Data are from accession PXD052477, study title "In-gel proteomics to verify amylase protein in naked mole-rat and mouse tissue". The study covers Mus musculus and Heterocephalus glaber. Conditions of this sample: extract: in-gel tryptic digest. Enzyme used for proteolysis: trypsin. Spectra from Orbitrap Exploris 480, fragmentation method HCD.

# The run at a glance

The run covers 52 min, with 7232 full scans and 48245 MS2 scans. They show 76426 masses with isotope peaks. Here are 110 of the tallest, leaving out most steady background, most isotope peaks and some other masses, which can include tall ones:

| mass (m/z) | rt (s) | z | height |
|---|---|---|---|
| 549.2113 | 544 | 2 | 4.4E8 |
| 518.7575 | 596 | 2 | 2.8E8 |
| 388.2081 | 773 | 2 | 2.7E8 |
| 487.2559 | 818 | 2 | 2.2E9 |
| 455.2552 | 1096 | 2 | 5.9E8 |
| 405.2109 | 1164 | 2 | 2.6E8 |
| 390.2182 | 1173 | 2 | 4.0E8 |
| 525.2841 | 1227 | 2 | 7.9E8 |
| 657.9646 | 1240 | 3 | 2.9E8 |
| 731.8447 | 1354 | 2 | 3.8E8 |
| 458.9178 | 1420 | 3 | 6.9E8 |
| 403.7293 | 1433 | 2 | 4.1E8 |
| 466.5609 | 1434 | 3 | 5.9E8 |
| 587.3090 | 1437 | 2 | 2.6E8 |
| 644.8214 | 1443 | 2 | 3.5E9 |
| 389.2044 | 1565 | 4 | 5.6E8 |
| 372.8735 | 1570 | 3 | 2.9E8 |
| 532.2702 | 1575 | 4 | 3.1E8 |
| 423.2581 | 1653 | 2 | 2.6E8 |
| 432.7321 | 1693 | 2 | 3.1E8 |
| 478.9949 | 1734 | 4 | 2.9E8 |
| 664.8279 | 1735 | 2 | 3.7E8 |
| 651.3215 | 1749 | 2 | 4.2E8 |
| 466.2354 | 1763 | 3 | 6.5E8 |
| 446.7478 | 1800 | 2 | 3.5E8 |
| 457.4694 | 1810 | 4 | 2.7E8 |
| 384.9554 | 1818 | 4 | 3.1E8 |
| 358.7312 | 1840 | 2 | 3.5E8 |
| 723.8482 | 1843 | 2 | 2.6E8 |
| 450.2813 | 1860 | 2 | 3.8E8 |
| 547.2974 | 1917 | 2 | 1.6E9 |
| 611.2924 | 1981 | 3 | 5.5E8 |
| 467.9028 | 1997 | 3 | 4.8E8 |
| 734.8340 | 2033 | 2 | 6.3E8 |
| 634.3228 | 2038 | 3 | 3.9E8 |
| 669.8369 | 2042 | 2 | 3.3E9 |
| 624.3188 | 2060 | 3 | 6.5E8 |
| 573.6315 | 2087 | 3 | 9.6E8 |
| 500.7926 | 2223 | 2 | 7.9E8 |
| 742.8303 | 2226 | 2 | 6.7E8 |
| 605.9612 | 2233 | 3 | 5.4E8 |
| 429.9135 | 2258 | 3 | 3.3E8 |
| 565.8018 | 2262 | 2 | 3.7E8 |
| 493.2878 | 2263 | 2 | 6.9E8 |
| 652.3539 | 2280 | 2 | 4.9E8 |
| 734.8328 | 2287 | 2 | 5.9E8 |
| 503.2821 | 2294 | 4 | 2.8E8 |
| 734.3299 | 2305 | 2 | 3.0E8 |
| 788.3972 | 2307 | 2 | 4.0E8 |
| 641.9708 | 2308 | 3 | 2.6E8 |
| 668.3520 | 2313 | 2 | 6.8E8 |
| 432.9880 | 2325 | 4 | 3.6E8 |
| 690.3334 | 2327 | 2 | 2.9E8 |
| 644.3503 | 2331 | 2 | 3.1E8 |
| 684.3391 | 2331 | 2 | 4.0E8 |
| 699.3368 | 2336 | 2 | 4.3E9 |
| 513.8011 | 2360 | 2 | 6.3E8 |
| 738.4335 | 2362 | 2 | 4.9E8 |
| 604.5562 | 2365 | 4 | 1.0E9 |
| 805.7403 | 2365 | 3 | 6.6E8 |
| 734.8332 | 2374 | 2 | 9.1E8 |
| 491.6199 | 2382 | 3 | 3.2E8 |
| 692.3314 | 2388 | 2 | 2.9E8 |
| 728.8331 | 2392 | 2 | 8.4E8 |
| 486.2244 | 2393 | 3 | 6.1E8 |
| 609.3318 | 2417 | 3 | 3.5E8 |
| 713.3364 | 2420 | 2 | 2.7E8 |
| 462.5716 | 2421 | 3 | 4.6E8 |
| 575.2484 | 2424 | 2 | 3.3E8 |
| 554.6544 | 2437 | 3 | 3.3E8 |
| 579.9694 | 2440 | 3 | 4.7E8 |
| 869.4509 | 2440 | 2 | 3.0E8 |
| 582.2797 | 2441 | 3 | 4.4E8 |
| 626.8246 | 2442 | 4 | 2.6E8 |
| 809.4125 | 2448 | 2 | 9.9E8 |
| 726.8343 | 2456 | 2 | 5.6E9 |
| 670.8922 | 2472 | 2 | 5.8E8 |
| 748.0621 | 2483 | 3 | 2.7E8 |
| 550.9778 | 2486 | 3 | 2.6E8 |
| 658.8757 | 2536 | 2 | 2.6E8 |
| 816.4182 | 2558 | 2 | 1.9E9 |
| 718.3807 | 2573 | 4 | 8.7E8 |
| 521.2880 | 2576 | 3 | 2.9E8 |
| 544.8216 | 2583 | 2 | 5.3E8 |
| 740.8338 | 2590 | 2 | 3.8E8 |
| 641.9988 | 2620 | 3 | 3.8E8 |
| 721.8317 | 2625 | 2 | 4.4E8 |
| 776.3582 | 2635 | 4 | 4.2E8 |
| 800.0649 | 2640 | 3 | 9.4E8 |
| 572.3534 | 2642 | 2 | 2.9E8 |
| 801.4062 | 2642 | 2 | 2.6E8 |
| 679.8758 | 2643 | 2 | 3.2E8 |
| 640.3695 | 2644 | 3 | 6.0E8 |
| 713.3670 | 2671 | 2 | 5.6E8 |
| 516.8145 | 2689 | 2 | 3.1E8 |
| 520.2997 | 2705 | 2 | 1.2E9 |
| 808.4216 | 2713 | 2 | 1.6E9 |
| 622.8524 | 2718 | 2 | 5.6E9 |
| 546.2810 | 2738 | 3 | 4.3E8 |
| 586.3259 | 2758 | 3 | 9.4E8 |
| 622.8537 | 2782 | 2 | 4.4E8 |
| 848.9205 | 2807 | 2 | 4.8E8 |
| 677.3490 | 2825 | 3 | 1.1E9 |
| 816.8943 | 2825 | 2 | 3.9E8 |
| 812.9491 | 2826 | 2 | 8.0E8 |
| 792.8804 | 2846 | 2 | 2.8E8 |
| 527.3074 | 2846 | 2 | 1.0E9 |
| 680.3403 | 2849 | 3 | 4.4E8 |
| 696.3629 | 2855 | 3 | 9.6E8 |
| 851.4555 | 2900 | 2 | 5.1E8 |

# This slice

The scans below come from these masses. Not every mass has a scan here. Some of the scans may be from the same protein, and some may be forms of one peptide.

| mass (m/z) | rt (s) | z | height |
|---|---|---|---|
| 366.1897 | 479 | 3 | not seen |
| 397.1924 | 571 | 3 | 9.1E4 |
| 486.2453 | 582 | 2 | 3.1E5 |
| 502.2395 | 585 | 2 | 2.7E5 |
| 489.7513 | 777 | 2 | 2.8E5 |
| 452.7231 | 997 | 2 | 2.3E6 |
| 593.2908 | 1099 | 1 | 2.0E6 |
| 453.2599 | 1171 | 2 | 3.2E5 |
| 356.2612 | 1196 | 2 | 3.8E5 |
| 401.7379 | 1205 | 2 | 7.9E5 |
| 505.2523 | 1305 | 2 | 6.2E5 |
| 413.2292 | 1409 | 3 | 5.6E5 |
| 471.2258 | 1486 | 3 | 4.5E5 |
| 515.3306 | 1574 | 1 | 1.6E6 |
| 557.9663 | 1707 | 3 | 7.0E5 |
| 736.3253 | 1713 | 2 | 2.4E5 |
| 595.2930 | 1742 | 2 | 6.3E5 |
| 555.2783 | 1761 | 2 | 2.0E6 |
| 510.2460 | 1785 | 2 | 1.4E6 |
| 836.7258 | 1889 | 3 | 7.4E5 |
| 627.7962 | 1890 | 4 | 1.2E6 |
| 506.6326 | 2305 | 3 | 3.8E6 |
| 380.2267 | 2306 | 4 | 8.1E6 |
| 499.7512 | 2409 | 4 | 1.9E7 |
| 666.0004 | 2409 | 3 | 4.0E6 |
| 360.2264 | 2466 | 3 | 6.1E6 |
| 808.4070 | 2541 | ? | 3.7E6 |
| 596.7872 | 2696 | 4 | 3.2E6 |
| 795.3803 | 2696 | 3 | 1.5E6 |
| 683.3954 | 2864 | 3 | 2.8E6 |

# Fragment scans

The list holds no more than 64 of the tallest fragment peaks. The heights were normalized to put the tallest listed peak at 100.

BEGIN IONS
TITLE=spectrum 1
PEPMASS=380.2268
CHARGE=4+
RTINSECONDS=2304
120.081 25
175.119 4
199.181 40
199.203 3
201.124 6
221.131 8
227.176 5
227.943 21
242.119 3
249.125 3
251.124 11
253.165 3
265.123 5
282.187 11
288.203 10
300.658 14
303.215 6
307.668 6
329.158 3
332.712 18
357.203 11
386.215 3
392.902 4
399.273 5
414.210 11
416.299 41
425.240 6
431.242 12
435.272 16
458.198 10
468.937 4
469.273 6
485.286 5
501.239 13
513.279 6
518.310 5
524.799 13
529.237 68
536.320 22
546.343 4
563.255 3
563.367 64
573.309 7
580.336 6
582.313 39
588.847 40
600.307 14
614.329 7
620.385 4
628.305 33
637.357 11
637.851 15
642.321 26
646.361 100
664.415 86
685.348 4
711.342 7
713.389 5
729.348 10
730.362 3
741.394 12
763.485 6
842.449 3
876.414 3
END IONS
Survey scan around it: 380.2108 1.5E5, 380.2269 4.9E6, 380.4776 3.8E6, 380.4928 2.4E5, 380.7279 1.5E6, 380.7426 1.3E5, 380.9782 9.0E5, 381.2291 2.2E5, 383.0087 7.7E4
Top hit: LIDGREAVTFLRK
ID confidence: 0.99
Source protein: Dihydrolipoyllysine-residue succinyltransferase component of 2-oxoglutarate dehydrogenase complex, mitochondrial (Dlst, Q9D2G2, Mus musculus)
Matched peaks: 120.081 = imm(F), 199.181 = a2, 201.124 = int(VT), 221.131 = int(TF-CO), 227.176 = b2, 249.125 = int(TF), 282.187 = y4++, 303.215 = y2, 329.158 = int(DGR), 332.712 = y5++, 392.902 = y10+++, 399.273 = y3-NH3, 414.210 = int(GREA), 416.299 = y3, 431.242 = y11+++, 458.198 = int(DGRE), 468.937 = y12+++, 469.273 = y12+++ 13C, 518.310 = int(TFLR), 546.343 = y4-NH3, 563.367 = y4, 580.336 = y10-NH3++, 588.847 = y10++, 637.357 = y11-H2O++, 637.851 = y11-NH3++, 646.361 = y11++, 664.415 = y5, 763.485 = y6

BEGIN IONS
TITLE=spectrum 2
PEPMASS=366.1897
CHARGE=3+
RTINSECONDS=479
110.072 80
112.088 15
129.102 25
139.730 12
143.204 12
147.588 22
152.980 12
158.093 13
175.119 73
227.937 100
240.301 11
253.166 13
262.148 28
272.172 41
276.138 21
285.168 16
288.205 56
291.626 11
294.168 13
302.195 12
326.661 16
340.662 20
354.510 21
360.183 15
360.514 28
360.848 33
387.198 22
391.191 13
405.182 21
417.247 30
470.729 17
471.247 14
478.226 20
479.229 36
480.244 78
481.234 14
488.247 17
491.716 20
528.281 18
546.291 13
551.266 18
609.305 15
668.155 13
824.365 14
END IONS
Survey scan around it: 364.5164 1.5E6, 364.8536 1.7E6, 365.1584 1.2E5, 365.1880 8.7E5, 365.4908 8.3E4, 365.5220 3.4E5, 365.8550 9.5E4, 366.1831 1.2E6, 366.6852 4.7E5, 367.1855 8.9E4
Top hit: HREQEELR
ID confidence: 0.99
Source protein: Paraspeckle component 1 (Pspc1, Q8R326, Mus musculus)
Matched peaks: 110.072 = imm(H), 112.088 = imm(R-NH3), 147.588 = b2++, 158.093 = y1-NH3, 175.119 = y1, 276.138 = b4++, 288.205 = y2, 294.168 = b2, 340.662 = b5++, 360.183 = parent-H2O+++, 360.514 = parent-NH3+++, 360.848 = parent-NH3+++ 13C, 405.182 = b6++, 417.247 = y3, 471.247 = y7-H2O++, 528.281 = y4-H2O, 546.291 = y4, 551.266 = b4

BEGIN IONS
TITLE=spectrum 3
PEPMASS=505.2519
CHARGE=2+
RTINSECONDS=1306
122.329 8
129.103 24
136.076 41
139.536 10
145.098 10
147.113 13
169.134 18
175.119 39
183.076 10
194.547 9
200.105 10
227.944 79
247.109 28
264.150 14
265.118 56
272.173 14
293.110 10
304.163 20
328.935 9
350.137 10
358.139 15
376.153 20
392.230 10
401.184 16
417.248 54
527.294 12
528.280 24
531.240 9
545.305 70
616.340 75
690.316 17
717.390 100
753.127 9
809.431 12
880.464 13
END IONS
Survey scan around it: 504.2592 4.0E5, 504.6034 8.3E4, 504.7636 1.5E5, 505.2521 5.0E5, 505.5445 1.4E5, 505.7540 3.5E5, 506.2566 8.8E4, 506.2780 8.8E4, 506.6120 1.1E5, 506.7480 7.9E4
Top hit: EYTAQLER
ID confidence: 0.99
Source protein: Coiled-coil and C2 domain-containing protein 1A (Cc2d1a, A0AAX6QEV8, Heterocephalus glaber)
Matched peaks: 136.076 = imm(Y), 175.119 = y1, 200.105 = int(AQ), 264.150 = y4-H2O++, 265.118 = a2, 293.110 = b2, 304.163 = y2, 376.153 = b3-H2O, 417.248 = y3, 527.294 = y4-H2O, 528.280 = y4-NH3, 545.305 = y4, 616.340 = y5, 717.390 = y6, 880.464 = y7

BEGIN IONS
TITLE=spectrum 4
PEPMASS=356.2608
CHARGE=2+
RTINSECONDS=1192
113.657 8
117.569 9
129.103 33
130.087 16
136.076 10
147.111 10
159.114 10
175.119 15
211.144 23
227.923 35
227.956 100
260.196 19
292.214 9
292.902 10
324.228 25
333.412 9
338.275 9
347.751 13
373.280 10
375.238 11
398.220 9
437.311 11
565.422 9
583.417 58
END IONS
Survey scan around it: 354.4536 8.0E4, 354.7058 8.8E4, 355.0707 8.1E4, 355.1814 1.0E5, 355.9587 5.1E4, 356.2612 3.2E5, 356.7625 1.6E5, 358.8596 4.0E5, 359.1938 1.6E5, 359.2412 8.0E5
Top hit: not identified

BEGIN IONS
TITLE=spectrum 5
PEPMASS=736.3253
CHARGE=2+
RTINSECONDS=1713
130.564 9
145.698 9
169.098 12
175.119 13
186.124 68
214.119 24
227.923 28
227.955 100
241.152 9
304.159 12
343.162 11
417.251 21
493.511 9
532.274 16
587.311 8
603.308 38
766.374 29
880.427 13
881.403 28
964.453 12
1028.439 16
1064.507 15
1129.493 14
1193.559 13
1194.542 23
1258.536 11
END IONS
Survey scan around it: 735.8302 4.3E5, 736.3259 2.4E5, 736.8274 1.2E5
Top hit: NVETM[Oxidation]N[Deamidated]YADIER
ID confidence: 0.99
Source protein: Dihydrolipoyllysine-residue succinyltransferase component of 2-oxoglutarate dehydrogenase complex, mitochondrial (Dlst, Q9D2G2, Mus musculus)
Matched peaks: 175.119 = y1, 186.124 = a2, 214.119 = b2, 304.159 = y2, 343.162 = b3, 417.251 = y3, 532.274 = y4, 603.308 = y5, 766.374 = y6, 881.403 = y7, 1028.439 = y8, 1129.493 = y9, 1258.536 = y10

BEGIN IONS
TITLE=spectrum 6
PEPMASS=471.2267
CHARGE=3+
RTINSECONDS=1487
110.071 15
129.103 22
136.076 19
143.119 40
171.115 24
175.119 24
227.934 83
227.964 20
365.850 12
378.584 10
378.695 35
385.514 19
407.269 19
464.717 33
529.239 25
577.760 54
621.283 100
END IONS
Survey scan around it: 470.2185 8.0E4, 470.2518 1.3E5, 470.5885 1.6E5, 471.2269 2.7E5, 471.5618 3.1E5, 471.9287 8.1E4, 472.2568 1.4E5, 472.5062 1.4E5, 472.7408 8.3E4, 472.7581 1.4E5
Top hit: AVSPEGDDRFYR
ID confidence: 0.99
Source protein: Rho GTPase-activating protein 32 (Arhgap32, A0AAX6R3I2, Heterocephalus glaber)
Matched peaks: 136.076 = imm(Y), 143.119 = a2, 171.115 = b2, 175.119 = y1, 378.695 = y5++, 385.514 = y9+++, 464.717 = y7++, 529.239 = y8++, 577.760 = y9++, 621.283 = y10++

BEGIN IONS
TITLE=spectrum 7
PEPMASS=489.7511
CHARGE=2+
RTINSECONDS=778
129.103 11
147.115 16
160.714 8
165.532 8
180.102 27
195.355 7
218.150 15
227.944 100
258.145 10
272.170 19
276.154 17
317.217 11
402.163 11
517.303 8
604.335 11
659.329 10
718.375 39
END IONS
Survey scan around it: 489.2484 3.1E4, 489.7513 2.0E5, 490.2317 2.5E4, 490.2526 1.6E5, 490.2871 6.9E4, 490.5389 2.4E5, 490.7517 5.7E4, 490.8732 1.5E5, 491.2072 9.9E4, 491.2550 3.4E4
Top hit: LM[Oxidation]NSAEVAK
ID confidence: 0.99
Source protein: Heat shock 70 kDa protein 14 (Hspa14, A0AAX6PZ77, Heterocephalus glaber)
Matched peaks: 129.103 = y1-H2O, 147.115 = y1, 218.150 = y2, 317.217 = y3, 402.163 = int(NSAE), 517.303 = y5, 604.335 = y6, 718.375 = y7

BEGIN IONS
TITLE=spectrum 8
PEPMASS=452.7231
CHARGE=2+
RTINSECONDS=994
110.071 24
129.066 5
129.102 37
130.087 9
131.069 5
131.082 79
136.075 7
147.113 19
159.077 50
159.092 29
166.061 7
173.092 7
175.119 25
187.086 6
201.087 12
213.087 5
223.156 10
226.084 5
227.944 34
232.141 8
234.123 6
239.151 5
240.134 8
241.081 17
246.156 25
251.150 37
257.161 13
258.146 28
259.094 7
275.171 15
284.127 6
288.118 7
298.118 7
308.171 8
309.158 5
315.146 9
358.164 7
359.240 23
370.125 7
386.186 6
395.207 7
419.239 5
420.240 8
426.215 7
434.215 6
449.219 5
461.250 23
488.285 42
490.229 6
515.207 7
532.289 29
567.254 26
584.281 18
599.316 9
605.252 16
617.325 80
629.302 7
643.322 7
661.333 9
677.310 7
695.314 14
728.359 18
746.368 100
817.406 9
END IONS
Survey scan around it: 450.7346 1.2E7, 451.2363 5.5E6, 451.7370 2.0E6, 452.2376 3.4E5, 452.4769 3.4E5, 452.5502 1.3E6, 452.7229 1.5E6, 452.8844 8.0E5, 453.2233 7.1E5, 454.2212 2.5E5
Top hit: SAEEELAR
ID confidence: 0.99
Source protein: Tyrosine-protein kinase (Matk, A0AAX6RW20, Heterocephalus glaber)
Matched peaks: 131.082 = a2, 159.077 = b2, 173.092 = int(AE-CO), 175.119 = y1, 201.087 = int(AE), 241.081 = int(EE-H2O), 246.156 = y2, 259.094 = int(EE), 288.118 = b3, 359.240 = y3, 488.285 = y4, 599.316 = y5-H2O, 617.325 = y5, 728.359 = y6-H2O, 746.368 = y6, 817.406 = y7
Likely co-fragmented peptide: LHGSGDQEAWQK, 3+, precursor 452.55. Ions: 147.113 = y1, 251.150 = b2, 275.171 = y2, 308.171 = b3, 395.207 = b4, 461.250 = y3, 532.289 = y4, 567.254 = b6, 661.333 = y5, 695.314 = b7

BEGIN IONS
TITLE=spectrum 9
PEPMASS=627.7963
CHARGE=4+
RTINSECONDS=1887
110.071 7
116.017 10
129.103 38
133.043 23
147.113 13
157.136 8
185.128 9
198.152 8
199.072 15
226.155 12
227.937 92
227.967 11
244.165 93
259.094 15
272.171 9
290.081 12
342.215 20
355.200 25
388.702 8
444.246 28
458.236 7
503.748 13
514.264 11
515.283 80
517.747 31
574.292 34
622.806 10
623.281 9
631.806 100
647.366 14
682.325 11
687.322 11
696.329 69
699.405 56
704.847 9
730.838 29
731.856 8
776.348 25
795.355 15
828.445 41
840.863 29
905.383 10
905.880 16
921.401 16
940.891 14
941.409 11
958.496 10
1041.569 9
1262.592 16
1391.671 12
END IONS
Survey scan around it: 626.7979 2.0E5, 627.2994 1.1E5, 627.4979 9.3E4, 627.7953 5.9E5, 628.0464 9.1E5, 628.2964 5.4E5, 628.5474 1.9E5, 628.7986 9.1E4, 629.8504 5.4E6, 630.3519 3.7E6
Top hit: KAAAPAHEEELDEC[Carbamidomethyl]EEALAAEPK
ID confidence: 0.99
Source protein: Elongation factor 1-gamma (Eef1g, A0AAX6SFZ3, Heterocephalus glaber)
Matched peaks: 110.071 = imm(H), 129.103 = y1-H2O, 133.043 = imm(C(cam)), 147.113 = y1, 157.136 = int(AL-CO), 185.128 = int(AL), 226.155 = y2-H2O, 244.165 = y2, 259.094 = int(EE), 290.081 = int(EC[Carbamidomethyl]), 342.215 = b4, 355.200 = y3-H2O, 388.702 = b8++, 444.246 = y4, 515.283 = y5, 517.747 = b10++, 574.292 = b11++, 622.806 = b12-H2O++, 631.806 = b12++, 647.366 = b7, 687.322 = b13-H2O++, 696.329 = b13++, 699.405 = y7, 776.348 = b14++, 828.445 = y8, 840.863 = b15++, 905.383 = b16++, 905.880 = b16++ 13C, 940.891 = b17++, 1262.592 = b12

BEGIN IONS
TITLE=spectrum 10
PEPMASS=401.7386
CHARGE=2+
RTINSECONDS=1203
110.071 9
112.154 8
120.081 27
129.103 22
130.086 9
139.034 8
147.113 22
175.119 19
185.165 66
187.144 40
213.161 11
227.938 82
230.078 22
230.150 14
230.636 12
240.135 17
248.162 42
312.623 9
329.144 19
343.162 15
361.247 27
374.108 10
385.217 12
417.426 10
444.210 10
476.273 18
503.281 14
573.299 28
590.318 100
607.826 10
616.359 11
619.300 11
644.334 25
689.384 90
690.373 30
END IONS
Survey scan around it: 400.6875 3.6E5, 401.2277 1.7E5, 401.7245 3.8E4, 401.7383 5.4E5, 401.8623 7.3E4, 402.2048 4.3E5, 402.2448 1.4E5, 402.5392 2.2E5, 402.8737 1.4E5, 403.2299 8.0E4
Top hit: IVNDLTK
ID confidence: 0.99
Source protein: Albumin (Alb, A0AAX6NVW4, Heterocephalus glaber)
Matched peaks: 129.103 = y1-H2O, 130.086 = y1-NH3, 147.113 = y1, 185.165 = a2, 213.161 = b2, 230.078 = int(ND), 230.150 = y2-H2O, 248.162 = y2, 343.162 = int(NDL), 361.247 = y3, 444.210 = int(NDLT), 476.273 = y4, 590.318 = y5, 689.384 = y6

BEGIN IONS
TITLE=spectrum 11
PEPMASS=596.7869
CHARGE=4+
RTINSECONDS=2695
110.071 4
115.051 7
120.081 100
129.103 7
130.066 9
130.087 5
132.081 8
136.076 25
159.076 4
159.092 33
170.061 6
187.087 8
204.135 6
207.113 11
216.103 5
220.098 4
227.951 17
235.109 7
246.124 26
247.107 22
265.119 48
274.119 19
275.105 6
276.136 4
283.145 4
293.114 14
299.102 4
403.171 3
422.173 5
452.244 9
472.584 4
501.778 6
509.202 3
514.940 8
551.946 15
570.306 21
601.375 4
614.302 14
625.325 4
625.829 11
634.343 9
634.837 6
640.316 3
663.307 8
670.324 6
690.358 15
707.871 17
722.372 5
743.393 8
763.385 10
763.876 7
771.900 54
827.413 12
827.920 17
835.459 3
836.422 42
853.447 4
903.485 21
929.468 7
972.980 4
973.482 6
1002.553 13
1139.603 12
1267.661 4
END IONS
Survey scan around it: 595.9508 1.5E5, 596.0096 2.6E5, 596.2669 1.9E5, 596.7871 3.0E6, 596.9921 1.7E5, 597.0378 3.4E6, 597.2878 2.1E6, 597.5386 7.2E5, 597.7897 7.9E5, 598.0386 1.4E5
Top hit: EYFSWEGAFQHVGRPFNQGK
ID confidence: 0.99
Source protein: Elongation factor 1-gamma (Eef1g, A0AAX6SFZ3, Heterocephalus glaber)
Matched peaks: 110.071 = imm(H), 120.081 = imm(F), 129.103 = y1-H2O, 130.087 = y1-NH3, 136.076 = imm(Y), 159.092 = imm(W), 204.135 = y2, 207.113 = int(FS-CO), 235.109 = int(FS), 246.124 = int(SW-CO), 265.119 = a2, 274.119 = int(SW), 275.105 = b2-H2O, 276.136 = int(FQ), 293.114 = b2, 422.173 = b3-H2O, 452.244 = y8++, 501.778 = y9++, 509.202 = b4-H2O, 514.940 = y14+++, 570.306 = y10++, 625.829 = y11-NH3++, 634.343 = y11++, 690.358 = y6, 707.871 = y12++, 743.393 = y13++, 763.385 = y14-NH3++, 771.900 = y14++, 827.413 = y15-H2O++, 827.920 = y15-NH3++, 836.422 = y15++, 903.485 = y8, 929.468 = y16++, 972.980 = y17++, 973.482 = y17++ 13C, 1002.553 = y9, 1139.603 = y10, 1267.661 = y11

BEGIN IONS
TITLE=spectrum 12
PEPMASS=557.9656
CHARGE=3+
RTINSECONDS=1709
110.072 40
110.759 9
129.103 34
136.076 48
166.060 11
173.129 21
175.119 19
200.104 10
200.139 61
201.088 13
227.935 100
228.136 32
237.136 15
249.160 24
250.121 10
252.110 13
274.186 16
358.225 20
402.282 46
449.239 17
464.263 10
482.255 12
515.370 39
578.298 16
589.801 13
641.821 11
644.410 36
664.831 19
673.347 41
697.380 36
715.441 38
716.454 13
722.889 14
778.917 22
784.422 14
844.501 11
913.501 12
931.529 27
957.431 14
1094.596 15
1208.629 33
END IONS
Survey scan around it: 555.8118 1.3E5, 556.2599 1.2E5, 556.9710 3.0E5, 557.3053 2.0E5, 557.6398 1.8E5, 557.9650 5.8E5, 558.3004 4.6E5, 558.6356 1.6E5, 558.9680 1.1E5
Top hit: NIVHNYSEAEIKVR
ID confidence: 0.99
Source protein: Epsin-1 (Epn1, Q80VP1, Mus musculus) (or a close relative)
Matched peaks: 110.072 = imm(H), 136.076 = imm(Y), 175.119 = y1, 200.139 = a2, 201.088 = int(EA), 228.136 = b2, 237.136 = int(VH), 252.110 = int(HN), 274.186 = y2, 358.225 = y6++, 402.282 = y3, 464.263 = b4, 482.255 = y12+++, 515.370 = y4, 578.298 = b5, 644.410 = y5, 664.831 = y11-NH3++, 673.347 = y11++, 715.441 = y6, 722.889 = y12++, 844.501 = y7, 913.501 = y8-H2O, 931.529 = y8, 957.431 = b8, 1094.596 = y9, 1208.629 = y10

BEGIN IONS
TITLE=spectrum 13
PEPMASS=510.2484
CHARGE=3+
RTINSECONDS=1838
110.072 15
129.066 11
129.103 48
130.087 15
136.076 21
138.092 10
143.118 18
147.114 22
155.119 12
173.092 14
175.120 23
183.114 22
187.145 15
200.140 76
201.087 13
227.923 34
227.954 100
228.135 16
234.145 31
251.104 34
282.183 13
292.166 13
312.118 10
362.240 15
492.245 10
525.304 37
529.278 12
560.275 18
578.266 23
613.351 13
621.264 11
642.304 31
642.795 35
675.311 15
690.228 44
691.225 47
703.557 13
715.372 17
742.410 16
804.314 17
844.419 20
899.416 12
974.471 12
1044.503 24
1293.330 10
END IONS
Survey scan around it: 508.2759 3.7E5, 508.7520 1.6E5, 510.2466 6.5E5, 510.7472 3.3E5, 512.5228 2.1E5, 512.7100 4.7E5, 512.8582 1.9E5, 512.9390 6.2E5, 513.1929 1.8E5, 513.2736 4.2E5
Top hit: no peptide assigned

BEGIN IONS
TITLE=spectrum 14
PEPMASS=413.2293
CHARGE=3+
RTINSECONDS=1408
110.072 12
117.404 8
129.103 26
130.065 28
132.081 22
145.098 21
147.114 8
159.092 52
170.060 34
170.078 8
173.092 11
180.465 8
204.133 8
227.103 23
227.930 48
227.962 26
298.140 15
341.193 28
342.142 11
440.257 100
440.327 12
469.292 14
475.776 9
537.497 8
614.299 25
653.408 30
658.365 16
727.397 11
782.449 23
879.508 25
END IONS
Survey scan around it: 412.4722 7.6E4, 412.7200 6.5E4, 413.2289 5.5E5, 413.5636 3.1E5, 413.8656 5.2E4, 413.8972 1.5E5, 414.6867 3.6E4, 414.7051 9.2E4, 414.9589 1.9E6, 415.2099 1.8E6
Top hit: WTAPEALKHGK
ID confidence: 0.99
Source protein: Tyrosine-protein kinase (Matk, A0AAX6RW20, Heterocephalus glaber)
Matched peaks: 110.072 = imm(H), 129.103 = y1-H2O, 145.098 = int(TA-CO), 147.114 = y1, 159.092 = imm(W), 173.092 = int(TA), 204.133 = y2, 227.103 = int(PE), 298.140 = int(APE), 341.193 = y3, 440.257 = y8++, 469.292 = y4, 475.776 = y9++, 653.408 = y6, 782.449 = y7, 879.508 = y8

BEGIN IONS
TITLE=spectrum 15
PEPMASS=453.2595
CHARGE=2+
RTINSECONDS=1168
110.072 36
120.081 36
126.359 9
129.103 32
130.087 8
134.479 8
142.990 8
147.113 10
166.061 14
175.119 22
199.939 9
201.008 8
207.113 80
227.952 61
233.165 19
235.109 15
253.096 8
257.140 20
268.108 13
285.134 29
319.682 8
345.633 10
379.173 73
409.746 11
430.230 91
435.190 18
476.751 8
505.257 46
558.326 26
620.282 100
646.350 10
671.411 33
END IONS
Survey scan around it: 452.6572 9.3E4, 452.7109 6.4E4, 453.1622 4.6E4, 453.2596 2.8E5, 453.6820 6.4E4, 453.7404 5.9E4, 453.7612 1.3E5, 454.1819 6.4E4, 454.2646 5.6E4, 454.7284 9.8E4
Top hit: SFLKPGEK
ID confidence: 0.90
Source protein: Paraspeckle component 1 (Pspc1, Q8R326, Mus musculus)
Matched peaks: 120.081 = imm(F), 129.103 = y1-H2O, 130.087 = y1-NH3, 147.113 = y1, 207.113 = a2, 235.109 = b2, 409.746 = y7++, 430.230 = y4, 558.326 = y5, 671.411 = y6

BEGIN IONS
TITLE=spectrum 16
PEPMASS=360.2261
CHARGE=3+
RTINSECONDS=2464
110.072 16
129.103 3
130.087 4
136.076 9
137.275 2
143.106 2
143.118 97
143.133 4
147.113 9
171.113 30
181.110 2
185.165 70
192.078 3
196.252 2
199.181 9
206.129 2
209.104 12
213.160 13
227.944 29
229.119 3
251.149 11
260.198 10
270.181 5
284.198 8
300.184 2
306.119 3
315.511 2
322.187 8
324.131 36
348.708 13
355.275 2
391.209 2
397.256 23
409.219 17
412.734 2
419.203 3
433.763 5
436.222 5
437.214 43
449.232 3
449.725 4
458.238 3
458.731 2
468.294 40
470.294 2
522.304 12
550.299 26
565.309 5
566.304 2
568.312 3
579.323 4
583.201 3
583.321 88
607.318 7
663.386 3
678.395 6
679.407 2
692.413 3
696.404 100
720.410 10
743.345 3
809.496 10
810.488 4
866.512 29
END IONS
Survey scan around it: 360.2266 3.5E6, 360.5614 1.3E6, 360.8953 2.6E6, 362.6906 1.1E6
Top hit: VLGLLDAHLK
ID confidence: 0.99
Source protein: Elongation factor 1-gamma (Eef1g, A0AAX6SFZ3, Heterocephalus glaber)
Matched peaks: 110.072 = imm(H), 129.103 = y1-H2O, 130.087 = y1-NH3, 143.118 = int(LG-CO), 147.113 = y1, 171.113 = int(LG), 181.110 = int(AH-CO), 185.165 = a2, 209.104 = int(AH), 213.160 = b2, 229.119 = int(LD), 251.149 = int(HL), 260.198 = y2, 270.181 = b3, 284.198 = int(LGL), 322.187 = int(AHL), 324.131 = int(DAH), 348.708 = y6++, 397.256 = y3, 433.763 = y8++, 437.214 = int(LDAH), 468.294 = y4, 565.309 = y5-H2O, 583.321 = y5, 678.395 = y6-H2O, 696.404 = y6, 809.496 = y7, 866.512 = y8

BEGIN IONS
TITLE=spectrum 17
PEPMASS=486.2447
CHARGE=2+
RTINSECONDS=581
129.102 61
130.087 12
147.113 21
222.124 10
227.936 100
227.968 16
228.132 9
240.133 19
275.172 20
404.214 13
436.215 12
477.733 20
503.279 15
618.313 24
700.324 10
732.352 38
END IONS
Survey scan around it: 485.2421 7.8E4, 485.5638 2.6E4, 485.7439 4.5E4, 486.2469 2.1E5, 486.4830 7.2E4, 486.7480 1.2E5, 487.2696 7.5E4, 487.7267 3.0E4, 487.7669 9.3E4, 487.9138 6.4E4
Top hit: [Gln->pyro-Glu]-QKNDVEGAK
ID confidence: 0.99
Source protein: Coiled-coil and C2 domain-containing protein 1A (Cc2d1a, A0AAX6QEV8, Heterocephalus glaber)
Matched peaks: 129.102 = y1-H2O, 130.087 = y1-NH3, 147.113 = y1, 222.124 = b2-H2O, 240.133 = b2, 275.172 = y3, 404.214 = y4, 477.733 = parent-NH3++, 503.279 = y5, 618.313 = y6, 732.352 = y7

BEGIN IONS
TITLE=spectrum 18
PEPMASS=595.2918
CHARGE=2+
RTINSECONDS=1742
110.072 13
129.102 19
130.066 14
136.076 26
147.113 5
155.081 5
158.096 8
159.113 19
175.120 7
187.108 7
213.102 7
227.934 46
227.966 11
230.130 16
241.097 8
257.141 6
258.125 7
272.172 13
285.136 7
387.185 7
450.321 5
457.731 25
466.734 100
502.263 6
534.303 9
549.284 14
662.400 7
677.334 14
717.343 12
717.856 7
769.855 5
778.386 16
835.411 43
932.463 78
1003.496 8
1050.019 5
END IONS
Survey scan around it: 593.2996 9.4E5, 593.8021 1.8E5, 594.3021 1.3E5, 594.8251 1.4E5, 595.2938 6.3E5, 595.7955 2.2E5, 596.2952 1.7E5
Top hit: WAPGTQC[Carbamidomethyl]ITR
ID confidence: 0.99
Source protein: Tyrosine-protein kinase (Matk, A0AAX6RW20, Heterocephalus glaber)
Matched peaks: 155.081 = int(PG), 175.120 = y1, 230.130 = a2, 258.125 = b2, 457.731 = y8-H2O++, 466.734 = y8++, 549.284 = y4, 677.334 = y5, 778.386 = y6, 835.411 = y7, 932.463 = y8, 1003.496 = y9

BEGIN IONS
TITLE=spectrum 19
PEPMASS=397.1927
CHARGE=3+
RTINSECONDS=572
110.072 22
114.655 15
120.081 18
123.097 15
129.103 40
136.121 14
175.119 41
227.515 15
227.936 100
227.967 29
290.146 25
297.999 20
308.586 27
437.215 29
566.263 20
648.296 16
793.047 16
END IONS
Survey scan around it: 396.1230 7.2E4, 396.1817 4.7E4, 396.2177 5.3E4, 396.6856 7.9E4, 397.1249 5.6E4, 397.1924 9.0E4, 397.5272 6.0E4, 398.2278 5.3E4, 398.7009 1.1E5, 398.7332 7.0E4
Top hit: KHTEQEFDR
ID confidence: 0.95
Source protein: Rho GTPase-activating protein 32 (Arhgap32, A0AAX6R3I2, Heterocephalus glaber)
Matched peaks: 110.072 = imm(H), 120.081 = imm(F), 175.119 = y1, 290.146 = y2, 437.215 = y3, 566.263 = y4

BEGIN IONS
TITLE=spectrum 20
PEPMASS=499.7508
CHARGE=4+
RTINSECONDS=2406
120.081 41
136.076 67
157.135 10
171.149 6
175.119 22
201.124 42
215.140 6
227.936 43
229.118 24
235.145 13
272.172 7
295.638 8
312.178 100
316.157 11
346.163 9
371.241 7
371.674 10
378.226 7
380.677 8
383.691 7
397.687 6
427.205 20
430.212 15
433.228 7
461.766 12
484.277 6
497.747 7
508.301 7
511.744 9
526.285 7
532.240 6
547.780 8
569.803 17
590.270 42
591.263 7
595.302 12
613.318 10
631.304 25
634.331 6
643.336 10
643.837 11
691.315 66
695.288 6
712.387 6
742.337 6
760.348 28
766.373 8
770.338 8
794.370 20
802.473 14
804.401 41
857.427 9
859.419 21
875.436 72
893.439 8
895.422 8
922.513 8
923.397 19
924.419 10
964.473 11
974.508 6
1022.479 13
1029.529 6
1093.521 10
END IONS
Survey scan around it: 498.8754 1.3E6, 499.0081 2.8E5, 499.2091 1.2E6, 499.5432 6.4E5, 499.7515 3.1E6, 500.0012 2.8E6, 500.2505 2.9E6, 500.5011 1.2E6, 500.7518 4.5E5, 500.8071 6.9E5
Top hit: VEVRPMM[Oxidation]YVALTYDHR
ID confidence: 0.85
Alternative assignments: VEVRPM[Oxidation]MYVALTYDHR (0.10)
Source protein: Dihydrolipoyllysine-residue succinyltransferase component of 2-oxoglutarate dehydrogenase complex, mitochondrial (Dlst, Q9D2G2, Mus musculus)
Matched peaks for the first candidate: 136.076 = imm(Y), 175.119 = y1, 201.124 = a2, 215.140 = int(LT), 229.118 = b2, 295.638 = y4++, 312.178 = y2, 346.163 = y5++, 427.205 = y3, 430.212 = b7++, 511.744 = b8++, 532.240 = int(RPMM[Oxidation]), 590.270 = y4, 691.315 = y5, 712.387 = b6, 804.401 = y6, 857.427 = y7-H2O, 859.419 = b7, 875.436 = y7, 974.508 = y8, 1022.479 = b8

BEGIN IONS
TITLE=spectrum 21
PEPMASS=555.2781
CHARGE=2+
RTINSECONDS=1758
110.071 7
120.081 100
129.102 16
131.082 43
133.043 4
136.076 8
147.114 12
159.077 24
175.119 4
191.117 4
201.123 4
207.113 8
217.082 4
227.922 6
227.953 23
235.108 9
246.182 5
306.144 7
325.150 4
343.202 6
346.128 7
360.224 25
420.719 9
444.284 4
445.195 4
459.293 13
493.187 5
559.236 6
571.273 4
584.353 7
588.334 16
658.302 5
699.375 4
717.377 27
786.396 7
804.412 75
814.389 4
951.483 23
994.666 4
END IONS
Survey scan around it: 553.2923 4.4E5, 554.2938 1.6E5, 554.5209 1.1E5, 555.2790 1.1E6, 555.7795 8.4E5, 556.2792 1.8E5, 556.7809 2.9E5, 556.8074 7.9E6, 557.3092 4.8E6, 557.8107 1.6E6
Top hit: SAFSEEVNVK
ID confidence: 0.99
Source protein: Flotillin (GW7_08191, G5BVI9, Heterocephalus glaber)
Matched peaks: 120.081 = imm(F), 129.102 = y1-H2O, 131.082 = a2, 147.114 = y1, 159.077 = b2, 207.113 = int(FS-CO), 217.082 = int(SE), 235.108 = int(FS), 246.182 = y2, 306.144 = b3, 343.202 = y3-NH3, 360.224 = y3, 445.195 = int(SEEV), 459.293 = y4, 588.334 = y5, 699.375 = y6-H2O, 717.377 = y6, 786.396 = y7-H2O, 804.412 = y7, 951.483 = y8

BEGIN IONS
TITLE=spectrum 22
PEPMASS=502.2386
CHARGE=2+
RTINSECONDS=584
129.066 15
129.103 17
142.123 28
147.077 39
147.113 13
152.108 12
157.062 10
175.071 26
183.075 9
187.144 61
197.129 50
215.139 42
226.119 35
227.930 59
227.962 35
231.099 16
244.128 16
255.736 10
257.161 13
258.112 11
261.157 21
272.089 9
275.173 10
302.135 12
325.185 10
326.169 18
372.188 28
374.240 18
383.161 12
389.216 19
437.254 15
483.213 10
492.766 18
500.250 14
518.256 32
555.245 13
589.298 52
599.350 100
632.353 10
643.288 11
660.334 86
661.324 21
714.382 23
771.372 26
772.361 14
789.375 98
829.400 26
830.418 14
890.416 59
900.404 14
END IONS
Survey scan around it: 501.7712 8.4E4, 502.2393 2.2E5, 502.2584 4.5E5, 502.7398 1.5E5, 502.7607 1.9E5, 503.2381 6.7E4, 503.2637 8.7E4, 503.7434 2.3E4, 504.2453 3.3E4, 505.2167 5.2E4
Top hit: SSDDPQVQK
ID confidence: 0.99
Source protein: Heat shock 70 kDa protein 14 (Hspa14, A0AAX6PZ77, Heterocephalus glaber)
Matched peaks: 129.103 = y1-H2O, 147.077 = a2, 147.113 = y1, 157.062 = b2-H2O, 175.071 = b2, 257.161 = y2-H2O, 272.089 = b3-H2O, 275.173 = y2, 325.185 = int(PQV), 374.240 = y3, 599.350 = y5, 714.382 = y6, 829.400 = y7
Likely co-fragmented peptide: LTEAAEQNK, 2+, precursor 502.26. Ions: 215.139 = b2, 261.157 = y2, 389.216 = y3, 518.256 = y4, 589.298 = y5, 660.334 = y6, 789.375 = y7, 890.416 = y8

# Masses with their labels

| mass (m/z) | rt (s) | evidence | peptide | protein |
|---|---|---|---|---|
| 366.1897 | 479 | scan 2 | HREQEELR | Pspc1 |
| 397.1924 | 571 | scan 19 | KHTEQEFDR | Arhgap32 |
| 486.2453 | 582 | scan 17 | [Gln->pyro-Glu]-QKNDVEGAK | Cc2d1a |
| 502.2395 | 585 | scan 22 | SSDDPQVQK | Hspa14 |
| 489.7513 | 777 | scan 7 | LM[Oxidation]NSAEVAK | Hspa14 |
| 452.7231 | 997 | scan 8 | SAEEELAR | Matk |
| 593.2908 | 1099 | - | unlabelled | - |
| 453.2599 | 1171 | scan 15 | SFLKPGEK | Pspc1 |
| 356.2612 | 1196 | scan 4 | unlabelled | - |
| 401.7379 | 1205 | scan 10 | IVNDLTK | Alb |
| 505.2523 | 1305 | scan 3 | EYTAQLER | Cc2d1a |
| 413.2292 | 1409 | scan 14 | WTAPEALKHGK | Matk |
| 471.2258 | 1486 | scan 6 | AVSPEGDDRFYR | Arhgap32 |
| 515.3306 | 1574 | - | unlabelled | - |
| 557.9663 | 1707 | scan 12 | NIVHNYSEAEIKVR | Epn1 (or a close relative) |
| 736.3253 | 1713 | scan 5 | NVETM[Oxidation]N[Deamidated]YADIER | Dlst |
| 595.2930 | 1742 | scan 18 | WAPGTQC[Carbamidomethyl]ITR | Matk |
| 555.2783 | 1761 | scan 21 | SAFSEEVNVK | Flotillin (G5BVI9) |
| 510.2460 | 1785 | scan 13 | unlabelled | - |
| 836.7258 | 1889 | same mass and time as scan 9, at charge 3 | KAAAPAHEEELDEC[Carbamidomethyl]EEALAAEPK | Eef1g |
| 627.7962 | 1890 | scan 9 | KAAAPAHEEELDEC[Carbamidomethyl]EEALAAEPK | Eef1g |
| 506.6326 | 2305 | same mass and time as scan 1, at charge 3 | LIDGREAVTFLRK | Dlst |
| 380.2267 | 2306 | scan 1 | LIDGREAVTFLRK | Dlst |
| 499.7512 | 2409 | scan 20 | VEVRPMM[Oxidation]YVALTYDHR (site uncertain) | Dlst |
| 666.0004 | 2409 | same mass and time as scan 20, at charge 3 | VEVRPMM[Oxidation]YVALTYDHR (site uncertain) | Dlst |
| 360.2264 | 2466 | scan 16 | VLGLLDAHLK | Eef1g |
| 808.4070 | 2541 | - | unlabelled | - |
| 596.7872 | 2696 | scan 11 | EYFSWEGAFQHVGRPFNQGK | Eef1g |
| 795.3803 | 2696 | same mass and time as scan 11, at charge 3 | EYFSWEGAFQHVGRPFNQGK | Eef1g |
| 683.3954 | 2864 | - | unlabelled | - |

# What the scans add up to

- Scans 1, 5 and 20: 3 peptides of Dihydrolipoyllysine-residue succinyltransferase component of 2-oxoglutarate dehydrogenase complex, mitochondrial (Dlst, Q9D2G2, Mus musculus). These scans cover residues 335-346 and 411-439 of its 454 residues.
- Scans 2 and 15: 2 peptides of Paraspeckle component 1 (Pspc1, Q8R326, Mus musculus). These scans cover residues 68-75 and 365-372 of its 523 residues.
- Scans 3 and 17: 2 peptides of Coiled-coil and C2 domain-containing protein 1A (Cc2d1a, A0AAX6QEV8, Heterocephalus glaber). These scans cover residues 512-520 and 903-910 of its 950 residues.
- Scans 6 and 19: 2 peptides of Rho GTPase-activating protein 32 (Arhgap32, A0AAX6R3I2, Heterocephalus glaber). These scans cover residues 1794-1814 of its 2063 residues.
- Scans 7 and 22: 2 peptides of Heat shock 70 kDa protein 14 (Hspa14, A0AAX6PZ77, Heterocephalus glaber). These scans cover residues 74-82 and 261-269 of its 509 residues.
- Scans 8, 14 and 18: 3 peptides of Tyrosine-protein kinase (Matk, A0AAX6RW20, Heterocephalus glaber). These scans cover residues 6-15, 177-184 and 349-359 of its 493 residues.
- Scans 9, 11 and 16: 3 peptides of Elongation factor 1-gamma (Eef1g, A0AAX6SFZ3, Heterocephalus glaber). These scans cover residues 186-195, 301-323 and 463-482 of its 485 residues.